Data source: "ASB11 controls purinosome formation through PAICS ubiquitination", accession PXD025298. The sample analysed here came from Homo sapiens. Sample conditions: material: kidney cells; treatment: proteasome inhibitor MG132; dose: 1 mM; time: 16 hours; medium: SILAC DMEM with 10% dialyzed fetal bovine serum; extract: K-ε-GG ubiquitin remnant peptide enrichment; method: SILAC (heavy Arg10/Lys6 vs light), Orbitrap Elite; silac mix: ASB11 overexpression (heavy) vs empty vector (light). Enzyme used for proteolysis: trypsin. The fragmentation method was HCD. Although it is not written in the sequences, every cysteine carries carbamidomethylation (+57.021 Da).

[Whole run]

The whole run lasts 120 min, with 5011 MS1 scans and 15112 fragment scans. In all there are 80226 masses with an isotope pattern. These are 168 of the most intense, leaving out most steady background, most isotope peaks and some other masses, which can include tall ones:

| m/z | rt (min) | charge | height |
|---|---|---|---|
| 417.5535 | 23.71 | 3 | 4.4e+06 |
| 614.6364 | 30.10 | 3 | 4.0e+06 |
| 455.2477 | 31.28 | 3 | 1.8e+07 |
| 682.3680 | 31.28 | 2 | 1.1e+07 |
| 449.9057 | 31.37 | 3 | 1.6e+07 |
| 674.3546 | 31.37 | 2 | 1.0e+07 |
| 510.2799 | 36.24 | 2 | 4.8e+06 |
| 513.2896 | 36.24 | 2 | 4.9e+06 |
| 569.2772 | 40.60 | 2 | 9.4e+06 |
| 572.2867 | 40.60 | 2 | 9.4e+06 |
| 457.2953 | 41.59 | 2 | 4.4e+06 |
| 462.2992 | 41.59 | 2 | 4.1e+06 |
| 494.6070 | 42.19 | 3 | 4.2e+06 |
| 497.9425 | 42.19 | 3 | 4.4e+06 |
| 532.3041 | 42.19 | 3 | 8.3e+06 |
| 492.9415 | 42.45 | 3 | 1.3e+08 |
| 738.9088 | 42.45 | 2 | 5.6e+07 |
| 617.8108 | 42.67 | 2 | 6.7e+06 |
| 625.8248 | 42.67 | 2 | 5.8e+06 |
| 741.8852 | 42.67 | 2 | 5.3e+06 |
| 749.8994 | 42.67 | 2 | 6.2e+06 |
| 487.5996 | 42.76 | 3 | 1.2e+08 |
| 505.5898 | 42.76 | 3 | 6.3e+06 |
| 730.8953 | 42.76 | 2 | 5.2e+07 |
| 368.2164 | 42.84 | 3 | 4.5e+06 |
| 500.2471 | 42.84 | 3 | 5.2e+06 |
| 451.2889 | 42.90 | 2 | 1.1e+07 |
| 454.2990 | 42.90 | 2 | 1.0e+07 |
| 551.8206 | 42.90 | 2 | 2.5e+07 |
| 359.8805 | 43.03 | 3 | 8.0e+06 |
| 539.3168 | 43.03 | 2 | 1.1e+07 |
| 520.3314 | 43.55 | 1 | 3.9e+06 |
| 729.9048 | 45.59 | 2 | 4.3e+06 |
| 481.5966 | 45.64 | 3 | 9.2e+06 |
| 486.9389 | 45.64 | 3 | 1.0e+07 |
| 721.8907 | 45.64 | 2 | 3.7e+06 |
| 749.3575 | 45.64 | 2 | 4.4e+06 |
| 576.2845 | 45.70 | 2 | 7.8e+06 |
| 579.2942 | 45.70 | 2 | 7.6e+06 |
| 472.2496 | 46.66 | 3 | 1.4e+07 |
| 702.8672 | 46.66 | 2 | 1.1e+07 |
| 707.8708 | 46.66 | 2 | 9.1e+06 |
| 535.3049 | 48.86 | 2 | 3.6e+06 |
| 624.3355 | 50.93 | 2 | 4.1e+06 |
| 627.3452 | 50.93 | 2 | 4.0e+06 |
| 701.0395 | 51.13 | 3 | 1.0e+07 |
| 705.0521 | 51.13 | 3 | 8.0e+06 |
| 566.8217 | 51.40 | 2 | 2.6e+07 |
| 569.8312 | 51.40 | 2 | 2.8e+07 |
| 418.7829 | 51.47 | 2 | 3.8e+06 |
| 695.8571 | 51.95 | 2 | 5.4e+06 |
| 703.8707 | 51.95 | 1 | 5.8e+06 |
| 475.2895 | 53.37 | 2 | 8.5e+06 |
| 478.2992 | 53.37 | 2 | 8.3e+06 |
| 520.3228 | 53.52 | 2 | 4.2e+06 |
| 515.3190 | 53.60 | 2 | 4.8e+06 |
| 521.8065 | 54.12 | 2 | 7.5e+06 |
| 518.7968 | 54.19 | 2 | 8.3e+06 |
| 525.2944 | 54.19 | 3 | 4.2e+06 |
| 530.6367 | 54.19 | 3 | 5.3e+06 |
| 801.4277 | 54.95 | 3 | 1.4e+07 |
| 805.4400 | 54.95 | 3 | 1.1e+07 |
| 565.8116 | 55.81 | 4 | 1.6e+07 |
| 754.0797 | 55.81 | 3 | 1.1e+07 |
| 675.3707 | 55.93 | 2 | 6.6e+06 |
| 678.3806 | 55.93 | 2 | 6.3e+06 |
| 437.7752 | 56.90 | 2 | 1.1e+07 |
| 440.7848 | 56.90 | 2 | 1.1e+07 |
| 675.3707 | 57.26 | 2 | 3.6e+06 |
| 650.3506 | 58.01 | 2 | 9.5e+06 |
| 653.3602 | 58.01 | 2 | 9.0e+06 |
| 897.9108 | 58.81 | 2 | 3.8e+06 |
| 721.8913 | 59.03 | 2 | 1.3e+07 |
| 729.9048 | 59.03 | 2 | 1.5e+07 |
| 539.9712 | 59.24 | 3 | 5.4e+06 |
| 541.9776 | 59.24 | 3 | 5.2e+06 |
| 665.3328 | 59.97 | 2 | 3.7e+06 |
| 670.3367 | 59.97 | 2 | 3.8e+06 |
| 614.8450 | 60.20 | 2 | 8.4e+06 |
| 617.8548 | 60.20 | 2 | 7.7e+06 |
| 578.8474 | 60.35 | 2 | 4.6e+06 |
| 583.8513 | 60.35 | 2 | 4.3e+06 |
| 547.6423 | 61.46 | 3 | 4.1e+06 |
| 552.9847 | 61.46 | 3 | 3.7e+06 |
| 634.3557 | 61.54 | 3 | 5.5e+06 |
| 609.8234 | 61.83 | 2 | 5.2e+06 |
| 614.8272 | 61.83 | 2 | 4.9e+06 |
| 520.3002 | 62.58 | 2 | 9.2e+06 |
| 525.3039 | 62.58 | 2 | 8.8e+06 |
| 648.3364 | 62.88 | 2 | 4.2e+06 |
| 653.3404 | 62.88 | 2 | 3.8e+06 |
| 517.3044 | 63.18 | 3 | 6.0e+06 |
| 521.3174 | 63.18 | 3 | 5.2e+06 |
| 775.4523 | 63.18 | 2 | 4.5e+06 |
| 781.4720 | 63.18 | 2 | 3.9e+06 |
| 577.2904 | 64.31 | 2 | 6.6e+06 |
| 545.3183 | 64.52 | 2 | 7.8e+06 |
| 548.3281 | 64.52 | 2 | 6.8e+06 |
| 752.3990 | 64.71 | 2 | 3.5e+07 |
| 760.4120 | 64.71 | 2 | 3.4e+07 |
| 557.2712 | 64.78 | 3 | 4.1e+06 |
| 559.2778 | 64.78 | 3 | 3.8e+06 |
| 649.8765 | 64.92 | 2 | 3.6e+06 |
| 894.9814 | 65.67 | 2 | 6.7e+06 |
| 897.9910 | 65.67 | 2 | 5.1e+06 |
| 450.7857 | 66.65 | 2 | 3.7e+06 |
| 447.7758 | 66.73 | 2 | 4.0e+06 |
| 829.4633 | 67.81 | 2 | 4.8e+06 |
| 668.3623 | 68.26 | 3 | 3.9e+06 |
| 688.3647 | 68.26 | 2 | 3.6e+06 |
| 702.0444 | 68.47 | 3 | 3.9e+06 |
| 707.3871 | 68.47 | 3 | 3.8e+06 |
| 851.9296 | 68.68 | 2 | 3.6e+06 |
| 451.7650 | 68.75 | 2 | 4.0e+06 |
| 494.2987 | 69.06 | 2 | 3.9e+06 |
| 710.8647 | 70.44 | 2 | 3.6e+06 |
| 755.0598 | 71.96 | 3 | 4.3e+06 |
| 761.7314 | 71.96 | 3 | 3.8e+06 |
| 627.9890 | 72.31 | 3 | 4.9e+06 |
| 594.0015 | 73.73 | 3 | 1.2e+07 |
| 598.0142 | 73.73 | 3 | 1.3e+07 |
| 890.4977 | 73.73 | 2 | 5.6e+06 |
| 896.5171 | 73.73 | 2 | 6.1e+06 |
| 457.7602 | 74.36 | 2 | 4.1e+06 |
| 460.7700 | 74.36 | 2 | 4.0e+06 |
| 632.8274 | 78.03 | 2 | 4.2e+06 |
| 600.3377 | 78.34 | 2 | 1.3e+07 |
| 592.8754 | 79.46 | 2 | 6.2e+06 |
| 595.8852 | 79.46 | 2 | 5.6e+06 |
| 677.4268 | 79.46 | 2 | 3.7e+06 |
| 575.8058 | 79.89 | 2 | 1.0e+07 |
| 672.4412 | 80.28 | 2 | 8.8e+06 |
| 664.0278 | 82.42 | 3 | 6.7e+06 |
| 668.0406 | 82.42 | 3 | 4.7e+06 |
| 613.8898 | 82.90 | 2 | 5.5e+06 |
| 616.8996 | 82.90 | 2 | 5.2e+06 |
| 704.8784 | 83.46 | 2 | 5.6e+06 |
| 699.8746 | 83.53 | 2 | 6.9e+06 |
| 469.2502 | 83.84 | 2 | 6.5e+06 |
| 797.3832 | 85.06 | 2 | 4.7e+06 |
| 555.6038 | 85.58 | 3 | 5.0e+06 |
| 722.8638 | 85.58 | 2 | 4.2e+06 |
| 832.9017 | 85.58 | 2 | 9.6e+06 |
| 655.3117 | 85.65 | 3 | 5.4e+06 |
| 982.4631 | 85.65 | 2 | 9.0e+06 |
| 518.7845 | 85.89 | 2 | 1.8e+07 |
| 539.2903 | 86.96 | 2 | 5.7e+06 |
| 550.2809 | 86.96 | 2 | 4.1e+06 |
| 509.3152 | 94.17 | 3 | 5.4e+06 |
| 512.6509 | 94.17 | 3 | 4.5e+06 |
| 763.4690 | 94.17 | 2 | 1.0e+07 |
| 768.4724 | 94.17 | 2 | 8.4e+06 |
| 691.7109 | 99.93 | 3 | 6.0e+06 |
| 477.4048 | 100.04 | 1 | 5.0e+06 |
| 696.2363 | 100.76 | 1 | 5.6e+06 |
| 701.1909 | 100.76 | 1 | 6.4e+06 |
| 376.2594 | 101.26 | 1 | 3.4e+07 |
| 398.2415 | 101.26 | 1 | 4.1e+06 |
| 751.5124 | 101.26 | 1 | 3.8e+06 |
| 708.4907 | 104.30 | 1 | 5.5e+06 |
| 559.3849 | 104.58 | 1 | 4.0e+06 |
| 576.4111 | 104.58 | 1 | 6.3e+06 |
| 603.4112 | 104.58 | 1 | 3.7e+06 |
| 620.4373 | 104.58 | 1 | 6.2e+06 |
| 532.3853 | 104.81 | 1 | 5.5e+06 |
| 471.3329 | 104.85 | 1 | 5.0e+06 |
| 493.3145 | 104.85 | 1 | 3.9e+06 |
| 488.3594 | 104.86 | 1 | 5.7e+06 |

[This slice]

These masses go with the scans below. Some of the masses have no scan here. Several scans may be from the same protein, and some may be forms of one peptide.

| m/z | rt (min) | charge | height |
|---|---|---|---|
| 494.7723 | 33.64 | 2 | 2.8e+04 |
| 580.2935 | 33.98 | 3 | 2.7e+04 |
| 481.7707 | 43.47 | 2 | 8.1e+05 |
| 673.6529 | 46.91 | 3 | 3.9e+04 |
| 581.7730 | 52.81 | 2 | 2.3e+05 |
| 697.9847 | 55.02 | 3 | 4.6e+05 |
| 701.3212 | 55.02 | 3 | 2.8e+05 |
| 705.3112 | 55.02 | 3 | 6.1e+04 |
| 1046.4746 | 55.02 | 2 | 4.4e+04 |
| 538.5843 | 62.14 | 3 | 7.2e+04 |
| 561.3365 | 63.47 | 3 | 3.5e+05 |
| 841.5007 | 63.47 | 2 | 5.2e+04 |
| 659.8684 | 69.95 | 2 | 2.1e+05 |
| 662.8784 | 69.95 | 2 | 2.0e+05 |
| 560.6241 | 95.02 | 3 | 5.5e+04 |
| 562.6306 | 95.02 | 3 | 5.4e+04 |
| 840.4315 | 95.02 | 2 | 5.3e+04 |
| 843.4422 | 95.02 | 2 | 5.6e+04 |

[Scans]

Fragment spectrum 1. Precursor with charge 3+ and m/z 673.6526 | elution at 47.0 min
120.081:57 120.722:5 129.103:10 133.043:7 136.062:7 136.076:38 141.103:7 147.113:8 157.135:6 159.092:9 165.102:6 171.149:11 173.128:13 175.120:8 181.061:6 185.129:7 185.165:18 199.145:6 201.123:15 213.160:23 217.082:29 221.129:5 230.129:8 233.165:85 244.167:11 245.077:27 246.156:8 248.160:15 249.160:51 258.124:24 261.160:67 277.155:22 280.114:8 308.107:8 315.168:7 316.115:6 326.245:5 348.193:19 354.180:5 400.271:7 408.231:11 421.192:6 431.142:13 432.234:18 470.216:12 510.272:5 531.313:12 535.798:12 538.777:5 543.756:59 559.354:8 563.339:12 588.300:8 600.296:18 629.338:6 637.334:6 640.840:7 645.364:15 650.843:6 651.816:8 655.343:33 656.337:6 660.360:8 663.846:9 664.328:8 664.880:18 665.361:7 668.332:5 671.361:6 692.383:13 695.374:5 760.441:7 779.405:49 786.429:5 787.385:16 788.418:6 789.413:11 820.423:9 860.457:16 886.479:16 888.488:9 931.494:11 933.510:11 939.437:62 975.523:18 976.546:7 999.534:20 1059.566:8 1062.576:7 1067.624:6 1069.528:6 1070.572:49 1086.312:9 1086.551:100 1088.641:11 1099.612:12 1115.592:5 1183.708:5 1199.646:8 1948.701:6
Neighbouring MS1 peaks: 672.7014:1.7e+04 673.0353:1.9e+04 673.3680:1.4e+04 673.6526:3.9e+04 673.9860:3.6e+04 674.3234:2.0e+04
Putative peptide: DEADLSSK(gg)QAAEEVWAR, 90%
Protein: Transmembrane protein 209 (TMEM209, Q96SK2)
Ion assignments:
  159.092 immonium W
  175.120 y1
  217.082 a2
  245.077 b2
  246.156 y2
  316.115 b3
  431.142 b4
  432.234 y3
  531.313 y4
  660.360 y5
  786.429 y13-NH3++
  789.413 y6
  860.457 y7
  931.494 y8
  1059.566 y9

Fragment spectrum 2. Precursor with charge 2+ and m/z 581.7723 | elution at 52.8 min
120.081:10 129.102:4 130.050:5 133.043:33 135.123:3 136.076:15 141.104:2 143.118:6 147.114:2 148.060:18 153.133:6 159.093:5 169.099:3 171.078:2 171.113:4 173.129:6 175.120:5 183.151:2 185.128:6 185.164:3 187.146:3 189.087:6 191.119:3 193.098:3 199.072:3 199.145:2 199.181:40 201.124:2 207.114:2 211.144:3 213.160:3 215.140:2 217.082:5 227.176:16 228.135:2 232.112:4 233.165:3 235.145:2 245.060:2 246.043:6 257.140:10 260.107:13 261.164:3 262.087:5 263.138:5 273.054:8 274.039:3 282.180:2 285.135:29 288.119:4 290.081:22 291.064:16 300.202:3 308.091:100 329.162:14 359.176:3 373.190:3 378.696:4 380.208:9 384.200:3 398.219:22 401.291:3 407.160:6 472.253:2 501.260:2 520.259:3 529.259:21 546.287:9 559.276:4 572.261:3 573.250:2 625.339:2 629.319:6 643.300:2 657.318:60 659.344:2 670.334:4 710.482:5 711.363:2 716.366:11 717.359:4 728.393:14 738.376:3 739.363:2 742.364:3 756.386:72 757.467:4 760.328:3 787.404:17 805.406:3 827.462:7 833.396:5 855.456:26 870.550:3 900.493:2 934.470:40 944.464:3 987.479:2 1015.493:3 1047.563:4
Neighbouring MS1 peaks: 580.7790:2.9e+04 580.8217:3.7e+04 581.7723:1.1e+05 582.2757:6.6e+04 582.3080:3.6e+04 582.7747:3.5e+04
Putative peptide: HFIMQVVCE, 99%
Protein: Importin subunit beta-1 (KPNB1, Q14974)
Ion assignments:
  120.081 immonium F
  130.050 y1-H2O
  133.043 immonium C(cam)
  148.060 y1
  199.145 internal VV
  228.135 internal QV
  232.112 internal MQ-CO
  233.165 internal FI-CO
  257.140 a2
  260.107 internal MQ
  261.164 internal FI
  285.135 b2
  290.081 y2-H2O
  308.091 y2
  329.162 b5++
  359.176 internal MQV
  373.190 internal IMQ
  378.696 b6++
  380.208 b3-H2O
  398.219 b3
  407.160 y3
  472.253 internal IMQV
  501.260 a4
  520.259 internal FIMQ
  529.259 b4
  629.319 a5
  657.318 b5
  728.393 a6
  738.376 b6-H2O
  739.363 b6-NH3
  756.386 b6
  827.462 a7
  855.456 b7
  987.479 a8
  1015.493 b8

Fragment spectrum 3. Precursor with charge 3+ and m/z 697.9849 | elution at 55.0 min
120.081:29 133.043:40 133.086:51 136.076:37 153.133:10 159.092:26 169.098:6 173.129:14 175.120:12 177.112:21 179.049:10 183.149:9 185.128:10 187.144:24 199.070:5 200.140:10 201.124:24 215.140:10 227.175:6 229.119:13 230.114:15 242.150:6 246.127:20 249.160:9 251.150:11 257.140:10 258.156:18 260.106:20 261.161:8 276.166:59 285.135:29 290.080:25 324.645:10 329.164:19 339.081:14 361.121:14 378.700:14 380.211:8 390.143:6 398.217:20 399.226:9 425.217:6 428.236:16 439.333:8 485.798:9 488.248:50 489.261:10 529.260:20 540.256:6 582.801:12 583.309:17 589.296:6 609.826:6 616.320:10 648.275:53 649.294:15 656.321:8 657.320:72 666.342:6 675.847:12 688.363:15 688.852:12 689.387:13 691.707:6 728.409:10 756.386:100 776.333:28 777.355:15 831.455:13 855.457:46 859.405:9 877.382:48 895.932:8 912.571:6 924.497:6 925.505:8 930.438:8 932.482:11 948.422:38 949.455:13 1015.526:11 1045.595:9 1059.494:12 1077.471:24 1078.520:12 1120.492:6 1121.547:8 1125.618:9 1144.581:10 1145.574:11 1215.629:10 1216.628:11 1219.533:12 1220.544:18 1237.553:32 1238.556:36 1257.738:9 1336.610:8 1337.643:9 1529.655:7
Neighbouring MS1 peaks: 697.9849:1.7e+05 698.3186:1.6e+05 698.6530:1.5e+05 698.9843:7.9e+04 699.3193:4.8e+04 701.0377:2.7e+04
Compared with scan 2, the neutral mass is about 929.40 Da heavier. Shared peaks include that scan's b2, b3, b4, b5, b5++, b6, b6++ and b7. Shifted by that mass: that scan's y1 to 1077.471 (y9 here).
Putative peptide: HFIMQVVCEATQCPDTR, 99%
Protein: Importin subunit beta-1 (KPNB1, Q14974)
Ion assignments:
  120.081 immonium F
  133.043 immonium C(cam)
  175.120 y1
  230.114 internal TQ
  257.140 a2
  258.156 y2-H2O
  260.106 internal MQ
  261.161 internal FI
  276.166 y2
  285.135 b2
  290.080 internal CE
  324.645 y5++
  329.164 b5++
  361.121 internal CEA
  378.700 b6++
  380.211 b3-H2O
  390.143 internal TQC
  398.217 b3
  399.226 b3 isotope
  428.236 b7++
  488.248 y4
  529.260 b4
  648.275 y5
  657.320 b5
  756.386 b6
  776.333 y6
  855.457 b7
  877.382 y7
  948.422 y8
  1077.471 y9

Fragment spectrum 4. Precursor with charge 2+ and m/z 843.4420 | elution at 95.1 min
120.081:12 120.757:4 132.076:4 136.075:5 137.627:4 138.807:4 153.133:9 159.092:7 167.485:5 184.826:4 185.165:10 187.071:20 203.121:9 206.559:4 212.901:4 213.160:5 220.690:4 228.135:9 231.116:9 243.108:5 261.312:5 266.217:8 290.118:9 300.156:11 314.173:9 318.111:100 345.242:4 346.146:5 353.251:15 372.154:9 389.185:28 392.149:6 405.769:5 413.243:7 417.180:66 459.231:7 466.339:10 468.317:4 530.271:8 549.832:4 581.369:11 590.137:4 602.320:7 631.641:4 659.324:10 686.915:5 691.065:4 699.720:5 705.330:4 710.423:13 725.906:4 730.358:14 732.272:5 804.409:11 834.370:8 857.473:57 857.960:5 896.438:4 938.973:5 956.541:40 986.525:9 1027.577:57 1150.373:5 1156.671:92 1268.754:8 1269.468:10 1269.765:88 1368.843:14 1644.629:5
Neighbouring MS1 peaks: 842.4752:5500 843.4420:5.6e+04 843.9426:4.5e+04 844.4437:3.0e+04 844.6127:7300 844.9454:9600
Putative peptide: ADMVIEAVFEDLSLK(+6), 99%
Protein: Trifunctional enzyme subunit alpha, mitochondrial (HADHA, P40939)
Ion assignments:
  120.081 immonium F
  153.133 y1
  185.165 internal VI-CO
  187.071 b2
  203.121 internal MV-CO
  213.160 internal VI
  231.116 internal MV
  266.217 y2
  290.118 a3
  300.156 internal EAV
  314.173 internal IEA
  318.111 b3
  346.146 internal DMV
  353.251 y3
  389.185 a4
  392.149 internal FED
  413.243 internal VIEA
  417.180 b4
  459.231 internal DMVI
  466.339 y4
  530.271 b5
  581.369 y5
  659.324 b6
  710.423 y6
  730.358 b7
  857.473 y7
  956.541 y8
  1027.577 y9

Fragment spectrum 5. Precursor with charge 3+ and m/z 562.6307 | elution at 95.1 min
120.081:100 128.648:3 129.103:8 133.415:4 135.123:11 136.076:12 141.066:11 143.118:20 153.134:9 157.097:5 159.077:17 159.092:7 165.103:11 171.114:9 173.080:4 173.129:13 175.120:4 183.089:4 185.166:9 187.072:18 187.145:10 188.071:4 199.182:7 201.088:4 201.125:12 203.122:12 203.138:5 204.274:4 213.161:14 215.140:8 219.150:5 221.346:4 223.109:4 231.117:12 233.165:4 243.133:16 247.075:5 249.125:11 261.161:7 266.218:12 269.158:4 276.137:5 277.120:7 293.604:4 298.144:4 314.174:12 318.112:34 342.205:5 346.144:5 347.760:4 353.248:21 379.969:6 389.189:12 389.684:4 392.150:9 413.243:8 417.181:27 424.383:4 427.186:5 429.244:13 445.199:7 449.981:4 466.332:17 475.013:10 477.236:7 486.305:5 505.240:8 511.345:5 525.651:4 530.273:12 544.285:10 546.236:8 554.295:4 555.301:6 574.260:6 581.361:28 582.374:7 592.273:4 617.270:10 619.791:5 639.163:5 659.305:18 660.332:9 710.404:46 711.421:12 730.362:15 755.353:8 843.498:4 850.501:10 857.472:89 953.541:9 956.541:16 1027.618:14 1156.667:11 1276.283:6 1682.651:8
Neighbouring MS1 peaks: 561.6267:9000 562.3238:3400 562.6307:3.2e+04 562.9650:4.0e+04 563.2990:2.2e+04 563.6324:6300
The same neutral mass as scan 4, in a different charge state and at about the same time. The peaks in common include that scan's b5, y1, y2, y3, y4, y5, y7 and y8.
Putative peptide: ADMVIEAVFEDLSLK(+6), 99%
Protein: Trifunctional enzyme subunit alpha, mitochondrial (HADHA, P40939)
Ion assignments:
  120.081 immonium F
  135.123 y1-H2O
  143.118 internal AV-CO
  153.134 y1
  159.077 a2
  171.114 internal AV
  173.129 internal LS-CO
  185.166 internal VI-CO
  187.072 b2
  188.071 b2 isotope
  201.088 internal EA
  201.125 internal LS
  203.122 internal MV-CO
  213.161 internal VI
  215.140 internal IE-CO
  231.117 internal MV
  243.133 internal IE
  247.075 internal DM
  249.125 internal FE-CO
  266.218 y2
  277.120 internal FE
  314.174 internal IEA
  318.112 b3
  342.205 internal VIE
  346.144 internal DMV
  353.248 y3
  389.189 a4
  392.150 internal FED
  413.243 internal VIEA
  417.181 b4
  429.244 y7++
  445.199 internal EDLS
  466.332 y4
  530.273 b5
  581.361 y5
  582.374 y5 isotope
  659.305 b6
  710.404 y6
  857.472 y7
  956.541 y8

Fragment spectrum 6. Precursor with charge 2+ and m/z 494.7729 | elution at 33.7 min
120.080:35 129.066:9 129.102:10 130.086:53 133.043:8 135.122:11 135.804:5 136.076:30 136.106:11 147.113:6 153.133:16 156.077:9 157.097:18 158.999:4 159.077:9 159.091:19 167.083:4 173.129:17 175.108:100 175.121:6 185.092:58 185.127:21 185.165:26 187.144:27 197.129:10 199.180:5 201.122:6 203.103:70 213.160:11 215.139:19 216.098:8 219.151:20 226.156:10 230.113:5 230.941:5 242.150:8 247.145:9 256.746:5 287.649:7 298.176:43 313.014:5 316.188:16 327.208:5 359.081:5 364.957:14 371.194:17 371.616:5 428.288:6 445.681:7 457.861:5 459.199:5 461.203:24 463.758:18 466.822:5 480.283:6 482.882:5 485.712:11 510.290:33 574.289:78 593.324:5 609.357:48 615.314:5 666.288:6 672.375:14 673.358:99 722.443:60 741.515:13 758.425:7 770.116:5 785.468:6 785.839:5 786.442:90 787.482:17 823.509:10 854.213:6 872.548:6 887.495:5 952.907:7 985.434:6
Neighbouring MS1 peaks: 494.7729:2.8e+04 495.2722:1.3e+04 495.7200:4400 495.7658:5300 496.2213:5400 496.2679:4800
Putative peptide: TTLVIM(ox)ER(+10), 99%
Protein: Importin subunit beta-1 (KPNB1, Q14974)
Ion assignments:
  175.108 a2
  185.092 b2-H2O
  185.127 y1
  185.165 internal LV-CO
  187.144 internal TL-CO
  197.129 internal TL-H2O
  203.103 b2
  213.160 internal LV
  215.139 internal TL
  287.649 y4++
  298.176 b3-H2O
  316.188 b3
  461.203 y3
  510.290 y4-CH4SO
  574.289 y4
  609.357 y5-CH4SO
  673.358 y5
  722.443 y6-CH4SO
  786.442 y6
  887.495 y7

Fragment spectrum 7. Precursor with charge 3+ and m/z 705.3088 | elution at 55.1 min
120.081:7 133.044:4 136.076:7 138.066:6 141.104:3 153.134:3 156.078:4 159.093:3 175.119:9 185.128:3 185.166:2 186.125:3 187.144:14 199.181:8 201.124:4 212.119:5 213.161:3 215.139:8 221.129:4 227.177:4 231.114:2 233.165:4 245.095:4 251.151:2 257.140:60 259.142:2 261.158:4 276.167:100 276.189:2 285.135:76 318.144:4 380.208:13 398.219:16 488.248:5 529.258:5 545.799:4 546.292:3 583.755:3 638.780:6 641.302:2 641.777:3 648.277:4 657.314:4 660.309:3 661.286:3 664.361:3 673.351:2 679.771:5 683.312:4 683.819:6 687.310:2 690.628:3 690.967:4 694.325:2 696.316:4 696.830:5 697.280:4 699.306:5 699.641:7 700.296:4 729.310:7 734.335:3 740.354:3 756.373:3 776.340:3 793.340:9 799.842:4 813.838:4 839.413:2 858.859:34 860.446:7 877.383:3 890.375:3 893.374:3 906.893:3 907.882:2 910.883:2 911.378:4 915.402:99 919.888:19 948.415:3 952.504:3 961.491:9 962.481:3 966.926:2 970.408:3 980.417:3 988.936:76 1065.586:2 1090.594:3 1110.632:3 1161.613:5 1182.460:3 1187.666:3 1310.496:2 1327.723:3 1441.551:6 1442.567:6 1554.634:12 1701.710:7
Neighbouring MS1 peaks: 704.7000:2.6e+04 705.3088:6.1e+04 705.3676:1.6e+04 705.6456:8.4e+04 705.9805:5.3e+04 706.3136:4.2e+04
Relative to scan 3, the neutral mass is about 21.97 Da heavier. Shared peaks include that scan's b5, y1, y2, y4, y5, y6, y7 and y8.
Putative peptide: HFIMQVVCEATQCPDTR with a sodium ion in place of a proton (+21.982 Da); the site is not settled, 90%
Protein: Importin subunit beta-1 (KPNB1, Q14974)
Ion assignments:
  120.081 immonium F
  133.044 immonium C(cam)
  175.119 y1
  233.165 internal FI-CO
  257.140 a2
  259.142 y2-NH3
  261.158 internal FI
  276.167 y2
  285.135 b2
  380.208 b3-H2O
  398.219 b3
  488.248 y4
  529.258 b4
  583.755 b9++
  648.277 y5
  657.314 b5
  661.286 b11-NH3++
  679.771 y11++
  699.306 precursor-H2O+++
  699.641 precursor-NH3+++
  729.310 y12++
  776.340 y6
  793.340 y13++
  813.838 b13++
  858.859 y14++
  877.383 y7
  906.893 y15-NH3++
  910.883 b15-H2O++
  911.378 b15-NH3++
  915.402 y15++
  919.888 b15++
  948.415 y8
  970.408 b16++
  980.417 y16-NH3++
  988.936 y16++

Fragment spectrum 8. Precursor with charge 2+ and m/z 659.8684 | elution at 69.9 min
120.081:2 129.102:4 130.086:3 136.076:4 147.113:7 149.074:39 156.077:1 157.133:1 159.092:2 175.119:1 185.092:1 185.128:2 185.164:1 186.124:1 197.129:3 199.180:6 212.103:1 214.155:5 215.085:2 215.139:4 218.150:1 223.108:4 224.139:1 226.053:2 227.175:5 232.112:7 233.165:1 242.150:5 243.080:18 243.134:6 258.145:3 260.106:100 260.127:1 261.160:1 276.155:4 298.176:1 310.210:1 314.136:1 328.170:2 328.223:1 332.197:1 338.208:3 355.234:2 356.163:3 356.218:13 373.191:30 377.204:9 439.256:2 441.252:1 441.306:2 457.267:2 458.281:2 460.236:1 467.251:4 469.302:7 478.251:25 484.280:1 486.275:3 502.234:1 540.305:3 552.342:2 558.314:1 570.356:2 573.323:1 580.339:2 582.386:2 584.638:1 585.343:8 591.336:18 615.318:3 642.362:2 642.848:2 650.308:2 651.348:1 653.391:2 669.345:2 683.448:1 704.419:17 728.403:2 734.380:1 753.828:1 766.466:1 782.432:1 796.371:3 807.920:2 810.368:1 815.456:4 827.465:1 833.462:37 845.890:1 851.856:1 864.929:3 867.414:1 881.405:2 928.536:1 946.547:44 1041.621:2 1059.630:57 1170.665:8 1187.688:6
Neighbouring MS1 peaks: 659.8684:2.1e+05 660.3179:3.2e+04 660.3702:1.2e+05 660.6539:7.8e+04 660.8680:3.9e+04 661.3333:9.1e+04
Putative peptide: MQLLEIITTEK, 99%
Protein: Trifunctional enzyme subunit alpha, mitochondrial (HADHA, P40939)
Ion assignments:
  129.102 y1-H2O
  130.086 y1-NH3
  147.113 y1
  197.129 internal IT-H2O
  199.180 internal LL-CO
  214.155 internal QL-CO
  215.139 internal IT
  227.175 internal LL
  232.112 a2
  242.150 internal QL
  243.080 b2-NH3
  243.134 internal LE
  258.145 y2-H2O
  260.106 b2
  276.155 y2
  310.210 internal IIT-H2O
  328.223 internal IIT
  338.208 internal LLE-H2O
  355.234 internal QLL
  356.163 b3-NH3
  356.218 internal LLE
  373.191 b3
  377.204 y3
  457.267 internal EIIT
  458.281 a4
  460.236 y4-H2O
  469.302 internal LLEI
  478.251 y4
  484.280 internal QLLE
  486.275 b4
  573.323 y5-H2O
  585.343 y10-H2O++
  591.336 y5
  615.318 b5
  704.419 y6
  728.403 b6
  815.456 y7-H2O
  833.462 y7
  928.536 y8-H2O
  946.547 y8
  1041.621 y9-H2O
  1059.630 y9
  1170.665 y10-NH3
  1187.688 y10

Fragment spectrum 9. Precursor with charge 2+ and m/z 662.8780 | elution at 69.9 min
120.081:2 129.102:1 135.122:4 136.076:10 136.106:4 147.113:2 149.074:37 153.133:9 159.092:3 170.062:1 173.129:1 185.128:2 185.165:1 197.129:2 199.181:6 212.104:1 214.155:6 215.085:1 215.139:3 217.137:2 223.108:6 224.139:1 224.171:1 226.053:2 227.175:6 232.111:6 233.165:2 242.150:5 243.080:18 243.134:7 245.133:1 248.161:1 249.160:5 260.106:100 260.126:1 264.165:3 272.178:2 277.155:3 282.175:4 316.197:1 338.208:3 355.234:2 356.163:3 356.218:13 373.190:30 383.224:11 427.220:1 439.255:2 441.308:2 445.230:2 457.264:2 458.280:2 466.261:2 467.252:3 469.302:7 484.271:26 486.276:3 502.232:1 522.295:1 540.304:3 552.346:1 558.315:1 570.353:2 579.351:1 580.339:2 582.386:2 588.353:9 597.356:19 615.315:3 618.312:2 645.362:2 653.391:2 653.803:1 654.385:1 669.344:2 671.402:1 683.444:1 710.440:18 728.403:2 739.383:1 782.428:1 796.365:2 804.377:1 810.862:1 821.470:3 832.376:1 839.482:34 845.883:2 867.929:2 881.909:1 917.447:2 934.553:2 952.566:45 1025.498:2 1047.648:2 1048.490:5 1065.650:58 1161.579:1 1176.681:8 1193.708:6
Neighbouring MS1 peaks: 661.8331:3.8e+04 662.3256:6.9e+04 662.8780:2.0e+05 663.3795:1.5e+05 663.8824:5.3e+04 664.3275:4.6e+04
Relative to scan 8, the neutral mass is about 6.02 Da heavier. Shared peaks include that scan's b2, b3, b4, b5 and b6. Shifted by that mass: that scan's y1 to 153.133, y2 to 282.175, y3 to 383.224, y4 to 484.271, y5 to 597.356.
Putative peptide: MQLLEIITTEK(+6), 99%
Protein: Trifunctional enzyme subunit alpha, mitochondrial (HADHA, P40939)
Ion assignments:
  135.122 y1-H2O
  136.106 y1-NH3
  153.133 y1
  197.129 internal IT-H2O
  199.181 internal LL-CO
  214.155 internal QL-CO
  215.139 internal IT
  227.175 internal LL
  232.111 a2
  242.150 internal QL
  243.080 b2-NH3
  243.134 internal LE
  260.106 b2
  264.165 y2-H2O
  282.175 y2
  338.208 internal LLE-H2O
  355.234 internal QLL
  356.163 b3-NH3
  356.218 internal LLE
  373.190 b3
  383.224 y3
  445.230 internal ITTE
  457.264 internal EIIT
  458.280 a4
  466.261 y4-H2O
  469.302 internal LLEI
  484.271 y4
  486.276 b4
  579.351 y5-H2O
  588.353 y10-H2O++
  597.356 y5
  615.315 b5
  710.440 y6
  728.403 b6
  821.470 y7-H2O
  839.482 y7
  934.553 y8-H2O
  952.566 y8
  1047.648 y9-H2O
  1065.650 y9
  1176.681 y10-NH3
  1193.708 y10

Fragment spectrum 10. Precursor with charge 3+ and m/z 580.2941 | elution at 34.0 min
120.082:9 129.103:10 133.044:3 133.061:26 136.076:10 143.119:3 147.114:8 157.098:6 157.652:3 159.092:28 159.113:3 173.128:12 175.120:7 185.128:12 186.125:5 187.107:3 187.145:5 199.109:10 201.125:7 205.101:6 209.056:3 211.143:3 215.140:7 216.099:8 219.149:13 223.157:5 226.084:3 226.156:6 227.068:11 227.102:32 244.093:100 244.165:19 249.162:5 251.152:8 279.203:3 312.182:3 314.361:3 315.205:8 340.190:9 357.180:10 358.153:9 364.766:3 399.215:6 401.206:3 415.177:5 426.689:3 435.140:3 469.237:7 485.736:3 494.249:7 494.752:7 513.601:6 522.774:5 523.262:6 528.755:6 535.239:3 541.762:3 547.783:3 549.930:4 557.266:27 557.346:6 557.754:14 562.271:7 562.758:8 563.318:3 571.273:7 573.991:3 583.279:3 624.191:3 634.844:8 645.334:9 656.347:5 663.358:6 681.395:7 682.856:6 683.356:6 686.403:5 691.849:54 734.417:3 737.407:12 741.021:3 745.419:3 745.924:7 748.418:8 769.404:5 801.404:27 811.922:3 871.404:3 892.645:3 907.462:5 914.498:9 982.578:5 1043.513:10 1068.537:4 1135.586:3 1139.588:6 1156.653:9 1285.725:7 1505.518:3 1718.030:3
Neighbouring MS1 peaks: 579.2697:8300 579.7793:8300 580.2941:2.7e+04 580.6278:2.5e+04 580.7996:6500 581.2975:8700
Putative peptide: DQIPELENNEK(gg)APK, 99%
Protein: Myc proto-oncogene protein (MYC, P01106)
Ion assignments:
  129.103 y1-H2O
  147.114 y1
  216.099 a2
  226.084 b2-H2O
  226.156 y2-H2O
  227.068 b2-NH3
  244.093 b2
  244.165 y2
  315.205 y3
  340.190 internal IPE
  357.180 b3
  469.237 internal PELE
  557.266 internal NEK(gg)A
  557.346 y4
  583.279 b5
  682.856 y11-H2O++
  683.356 y11-NH3++
  686.403 y5
  691.849 y11++
  748.418 y12++
  914.498 y7
  1043.513 y8
  1139.588 y9-NH3

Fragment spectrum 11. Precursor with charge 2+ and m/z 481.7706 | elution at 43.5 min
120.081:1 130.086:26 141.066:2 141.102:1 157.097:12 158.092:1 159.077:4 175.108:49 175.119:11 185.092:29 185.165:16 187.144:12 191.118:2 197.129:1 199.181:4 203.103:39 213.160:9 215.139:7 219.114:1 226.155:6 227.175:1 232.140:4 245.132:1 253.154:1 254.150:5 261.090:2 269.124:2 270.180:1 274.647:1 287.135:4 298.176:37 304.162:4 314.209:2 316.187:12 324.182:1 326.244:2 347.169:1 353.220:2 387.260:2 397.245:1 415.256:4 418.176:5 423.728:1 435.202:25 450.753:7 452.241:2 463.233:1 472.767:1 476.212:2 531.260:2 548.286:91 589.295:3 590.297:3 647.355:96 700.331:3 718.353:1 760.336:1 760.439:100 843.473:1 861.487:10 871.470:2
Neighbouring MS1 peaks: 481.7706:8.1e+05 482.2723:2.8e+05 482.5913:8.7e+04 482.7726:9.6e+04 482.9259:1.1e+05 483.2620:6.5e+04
Compared with scan 6, this peptide measures about 26.00 Da lighter. The peaks in common include scan 6's b2 and b3. Moved by the same mass, divided by the ion's charge: that scan's y3 to 435.202, y4 to 548.286, y4++ to 274.647, y5 to 647.355, y6 to 760.439.
Putative peptide: TTLVIMER, 99%
Protein: Importin subunit beta-1 (KPNB1, Q14974)
Ion assignments:
  158.092 y1-NH3
  175.108 a2
  175.119 y1
  185.092 b2-H2O
  185.165 internal LV-CO
  187.144 internal TL-CO
  197.129 internal TL-H2O
  203.103 b2
  213.160 internal LV
  215.139 internal TL
  245.132 internal IM
  261.090 internal ME
  274.647 y4++
  287.135 y2-NH3
  298.176 b3-H2O
  304.162 y2
  314.209 internal TLV
  316.187 b3
  324.182 y5++
  326.244 internal LVI
  387.260 a4
  397.245 b4-H2O
  415.256 b4
  418.176 y3-NH3
  435.202 y3
  472.767 precursor-H2O++
  531.260 y4-NH3
  548.286 y4
  647.355 y5
  760.439 y6
  843.473 y7-H2O
  861.487 y7

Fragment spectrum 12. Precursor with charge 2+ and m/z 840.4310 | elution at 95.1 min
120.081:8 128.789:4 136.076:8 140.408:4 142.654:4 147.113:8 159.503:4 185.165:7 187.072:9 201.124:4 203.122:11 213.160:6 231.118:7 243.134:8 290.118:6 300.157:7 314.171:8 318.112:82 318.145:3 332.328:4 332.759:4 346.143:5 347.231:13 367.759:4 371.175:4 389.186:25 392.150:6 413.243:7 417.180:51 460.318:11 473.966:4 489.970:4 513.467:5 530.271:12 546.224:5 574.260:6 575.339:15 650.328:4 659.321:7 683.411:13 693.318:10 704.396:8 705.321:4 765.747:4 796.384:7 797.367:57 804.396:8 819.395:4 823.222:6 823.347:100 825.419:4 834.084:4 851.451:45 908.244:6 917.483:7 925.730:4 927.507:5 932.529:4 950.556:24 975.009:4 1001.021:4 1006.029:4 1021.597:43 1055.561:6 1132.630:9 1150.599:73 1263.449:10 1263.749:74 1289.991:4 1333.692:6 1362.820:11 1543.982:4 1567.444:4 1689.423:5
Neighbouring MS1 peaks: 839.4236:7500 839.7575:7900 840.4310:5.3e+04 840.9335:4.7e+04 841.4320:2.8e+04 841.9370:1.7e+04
Compared with scan 4, this peptide measures about 6.02 Da lighter. Shared peaks include that scan's b2, b3, b4, b5 and b6. Shifted by that mass: scan 4's y1 to 147.113, y3 to 347.231, y4 to 460.318, y5 to 575.339, y6 to 704.396.
Putative peptide: ADMVIEAVFEDLSLK, 99%
Protein: Trifunctional enzyme subunit alpha, mitochondrial (HADHA, P40939)
Ion assignments:
  120.081 immonium F
  147.113 y1
  185.165 internal VI-CO
  187.072 b2
  201.124 internal LS
  203.122 internal MV-CO
  213.160 internal VI
  231.118 internal MV
  243.134 internal IE
  290.118 a3
  300.157 internal EAV
  314.171 internal IEA
  318.112 b3
  346.143 internal DMV
  347.231 y3
  389.186 a4
  392.150 internal FED
  413.243 internal VIEA
  417.180 b4
  460.318 y4
  530.271 b5
  575.339 y5
  659.321 b6
  704.396 y6
  796.384 y14-NH3++
  851.451 y7
  932.529 y8-H2O
  1150.599 y10

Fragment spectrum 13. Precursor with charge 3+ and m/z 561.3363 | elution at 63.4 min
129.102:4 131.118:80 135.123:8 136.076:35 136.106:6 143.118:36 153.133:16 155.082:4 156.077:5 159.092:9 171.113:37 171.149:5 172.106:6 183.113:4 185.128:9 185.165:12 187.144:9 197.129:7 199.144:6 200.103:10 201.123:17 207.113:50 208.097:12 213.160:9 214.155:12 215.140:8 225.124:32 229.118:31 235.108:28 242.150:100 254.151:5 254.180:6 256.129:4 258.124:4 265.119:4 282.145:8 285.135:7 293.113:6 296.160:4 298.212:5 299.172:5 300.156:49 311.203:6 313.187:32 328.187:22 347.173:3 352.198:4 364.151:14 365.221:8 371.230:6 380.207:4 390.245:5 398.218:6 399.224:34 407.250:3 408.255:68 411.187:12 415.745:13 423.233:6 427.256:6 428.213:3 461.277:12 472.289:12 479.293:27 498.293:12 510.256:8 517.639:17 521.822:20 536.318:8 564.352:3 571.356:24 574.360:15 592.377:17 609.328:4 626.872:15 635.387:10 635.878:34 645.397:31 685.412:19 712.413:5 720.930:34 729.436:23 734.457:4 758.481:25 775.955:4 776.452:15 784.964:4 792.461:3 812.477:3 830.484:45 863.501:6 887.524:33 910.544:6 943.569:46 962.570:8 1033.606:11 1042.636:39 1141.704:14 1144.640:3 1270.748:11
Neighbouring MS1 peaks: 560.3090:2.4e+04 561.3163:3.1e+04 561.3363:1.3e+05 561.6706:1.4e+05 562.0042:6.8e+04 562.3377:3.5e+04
Putative peptide: LQAVEVVITHLAPGTK(+6), 99%
Protein: Calcium-regulated heat-stable protein 1 (CARHSP1, Q9Y2V2)
Ion assignments:
  135.123 y1-H2O
  136.106 y1-NH3
  143.118 internal AV-CO
  153.133 y1
  155.082 internal PG
  171.113 internal AV
  171.149 internal VV-CO
  172.106 internal QA-CO
  185.128 internal LA
  185.165 internal VI-CO
  187.144 internal IT-CO
  197.129 internal IT-H2O
  199.144 internal VV
  200.103 internal QA
  201.123 internal VE-CO
  213.160 internal VI
  214.155 a2
  215.140 internal IT
  225.124 b2-NH3
  229.118 internal VE
  242.150 b2
  254.180 y2
  256.129 internal PGT
  282.145 internal AVE-H2O
  296.160 b3-NH3
  299.172 internal QAV
  300.156 internal AVE
  311.203 y3
  313.187 b3
  328.187 internal VEV
  352.198 internal ITH
  365.221 y7++
  390.245 y4-H2O
  399.224 internal AVEV
  408.255 y4
  415.745 y8++
  423.233 internal THLA
  427.256 internal VEVV
  428.213 internal QAVE
  461.277 y5-H2O
  472.289 y9++
  479.293 y5
  521.822 y10++
  571.356 y11++
  592.377 y6
  626.872 y12-H2O++
  635.878 y12++
  685.412 y13++
  712.413 y7-NH3
  720.930 y14++
  729.436 y7
  775.955 y15-H2O++
  776.452 y15-NH3++
  784.964 y15++
  812.477 y8-H2O
  830.484 y8
  943.569 y9
  1042.636 y10
  1141.704 y11
  1270.748 y12

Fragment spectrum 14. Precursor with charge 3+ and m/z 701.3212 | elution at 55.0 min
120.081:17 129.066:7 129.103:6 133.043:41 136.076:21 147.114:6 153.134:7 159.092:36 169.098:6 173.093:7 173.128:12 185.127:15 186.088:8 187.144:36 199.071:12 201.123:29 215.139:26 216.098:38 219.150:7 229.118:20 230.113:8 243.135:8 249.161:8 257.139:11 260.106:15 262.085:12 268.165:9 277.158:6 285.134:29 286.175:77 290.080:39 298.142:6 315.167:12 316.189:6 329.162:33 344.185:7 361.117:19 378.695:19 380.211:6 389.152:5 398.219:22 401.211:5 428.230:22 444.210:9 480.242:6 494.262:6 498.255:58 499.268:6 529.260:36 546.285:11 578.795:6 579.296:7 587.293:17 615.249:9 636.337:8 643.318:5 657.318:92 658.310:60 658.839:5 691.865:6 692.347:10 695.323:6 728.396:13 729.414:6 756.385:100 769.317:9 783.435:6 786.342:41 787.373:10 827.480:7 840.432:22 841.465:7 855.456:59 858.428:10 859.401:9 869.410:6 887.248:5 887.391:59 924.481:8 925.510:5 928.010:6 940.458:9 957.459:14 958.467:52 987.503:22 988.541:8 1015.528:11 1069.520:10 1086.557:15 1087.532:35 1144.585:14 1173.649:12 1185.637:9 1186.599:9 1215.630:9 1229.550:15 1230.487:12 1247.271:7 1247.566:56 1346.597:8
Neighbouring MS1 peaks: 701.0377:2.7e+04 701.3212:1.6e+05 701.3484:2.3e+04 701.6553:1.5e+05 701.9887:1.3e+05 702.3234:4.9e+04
Against scan 3, this peptide measures about 10.01 Da heavier. Shared peaks include scan 3's b3, b4, b5, b5++, b6, b6++, b7 and b7++. Moved by the same mass: scan 3's y1 to 185.127, y2 to 286.175, y4 to 498.255, y6 to 786.342, y7 to 887.391.
Putative peptide: HFIMQVVCEATQCPDTR(+10), 99%
Protein: Importin subunit beta-1 (KPNB1, Q14974)
Ion assignments:
  120.081 immonium F
  133.043 immonium C(cam)
  173.093 internal AT
  185.127 y1
  230.113 internal TQ
  257.139 a2
  260.106 internal MQ
  262.085 internal CE-CO
  268.165 y2-H2O
  285.134 b2
  286.175 y2
  290.080 internal CE
  329.162 b5++
  361.117 internal CEA
  378.695 b6++
  380.211 b3-H2O
  389.152 internal VCE
  398.219 b3
  428.230 b7++
  480.242 y4-H2O
  498.255 y4
  529.260 b4
  615.249 y10-H2O++
  657.318 b5
  695.323 precursor-H2O+++
  728.396 a6
  756.385 b6
  769.317 y6-NH3
  786.342 y6
  855.456 b7
  887.391 y7
  1230.487 y10-NH3

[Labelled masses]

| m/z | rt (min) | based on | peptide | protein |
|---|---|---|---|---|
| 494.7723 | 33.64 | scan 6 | TTLVIM(ox)ER(+10) | KPNB1 |
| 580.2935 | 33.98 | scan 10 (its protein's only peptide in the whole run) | DQIPELENNEK(gg)APK | MYC (rests on one peptide) |
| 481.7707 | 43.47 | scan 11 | TTLVIMER | KPNB1 |
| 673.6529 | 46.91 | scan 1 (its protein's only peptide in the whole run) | DEADLSSK(gg)QAAEEVWAR | TMEM209 (rests on one peptide) |
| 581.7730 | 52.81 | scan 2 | HFIMQVVCE | KPNB1 |
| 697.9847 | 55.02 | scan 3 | HFIMQVVCEATQCPDTR | KPNB1 |
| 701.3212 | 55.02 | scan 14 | HFIMQVVCEATQCPDTR(+10) | KPNB1 |
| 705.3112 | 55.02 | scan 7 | HFIMQVVCEATQCPDTR, carrying a sodium ion in place of a proton (+21.982 Da) at an undetermined site | KPNB1 |
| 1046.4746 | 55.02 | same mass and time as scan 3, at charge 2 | HFIMQVVCEATQCPDTR | KPNB1 |
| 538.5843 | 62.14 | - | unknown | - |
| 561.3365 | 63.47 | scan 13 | LQAVEVVITHLAPGTK(+6) | CARHSP1 |
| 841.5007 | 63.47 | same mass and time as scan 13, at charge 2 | LQAVEVVITHLAPGTK(+6) | CARHSP1 |
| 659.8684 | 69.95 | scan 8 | MQLLEIITTEK | HADHA |
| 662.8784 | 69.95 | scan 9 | MQLLEIITTEK(+6) | HADHA |
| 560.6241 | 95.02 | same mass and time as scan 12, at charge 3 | ADMVIEAVFEDLSLK | HADHA |
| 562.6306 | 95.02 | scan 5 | ADMVIEAVFEDLSLK(+6) | HADHA |
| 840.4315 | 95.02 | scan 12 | ADMVIEAVFEDLSLK | HADHA |
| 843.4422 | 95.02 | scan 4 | ADMVIEAVFEDLSLK(+6) | HADHA |

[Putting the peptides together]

- Scans 2, 3, 6, 7, 11 and 14: 3 peptides of Importin subunit beta-1 (KPNB1, Q14974). These scans cover residues 216-232 and 550-557 of its 876 residues.
- Scans 4, 5, 8, 9 and 12: 2 peptides of Trifunctional enzyme subunit alpha, mitochondrial (HADHA, P40939). These scans cover residues 441-455 and 506-516 of its 763 residues.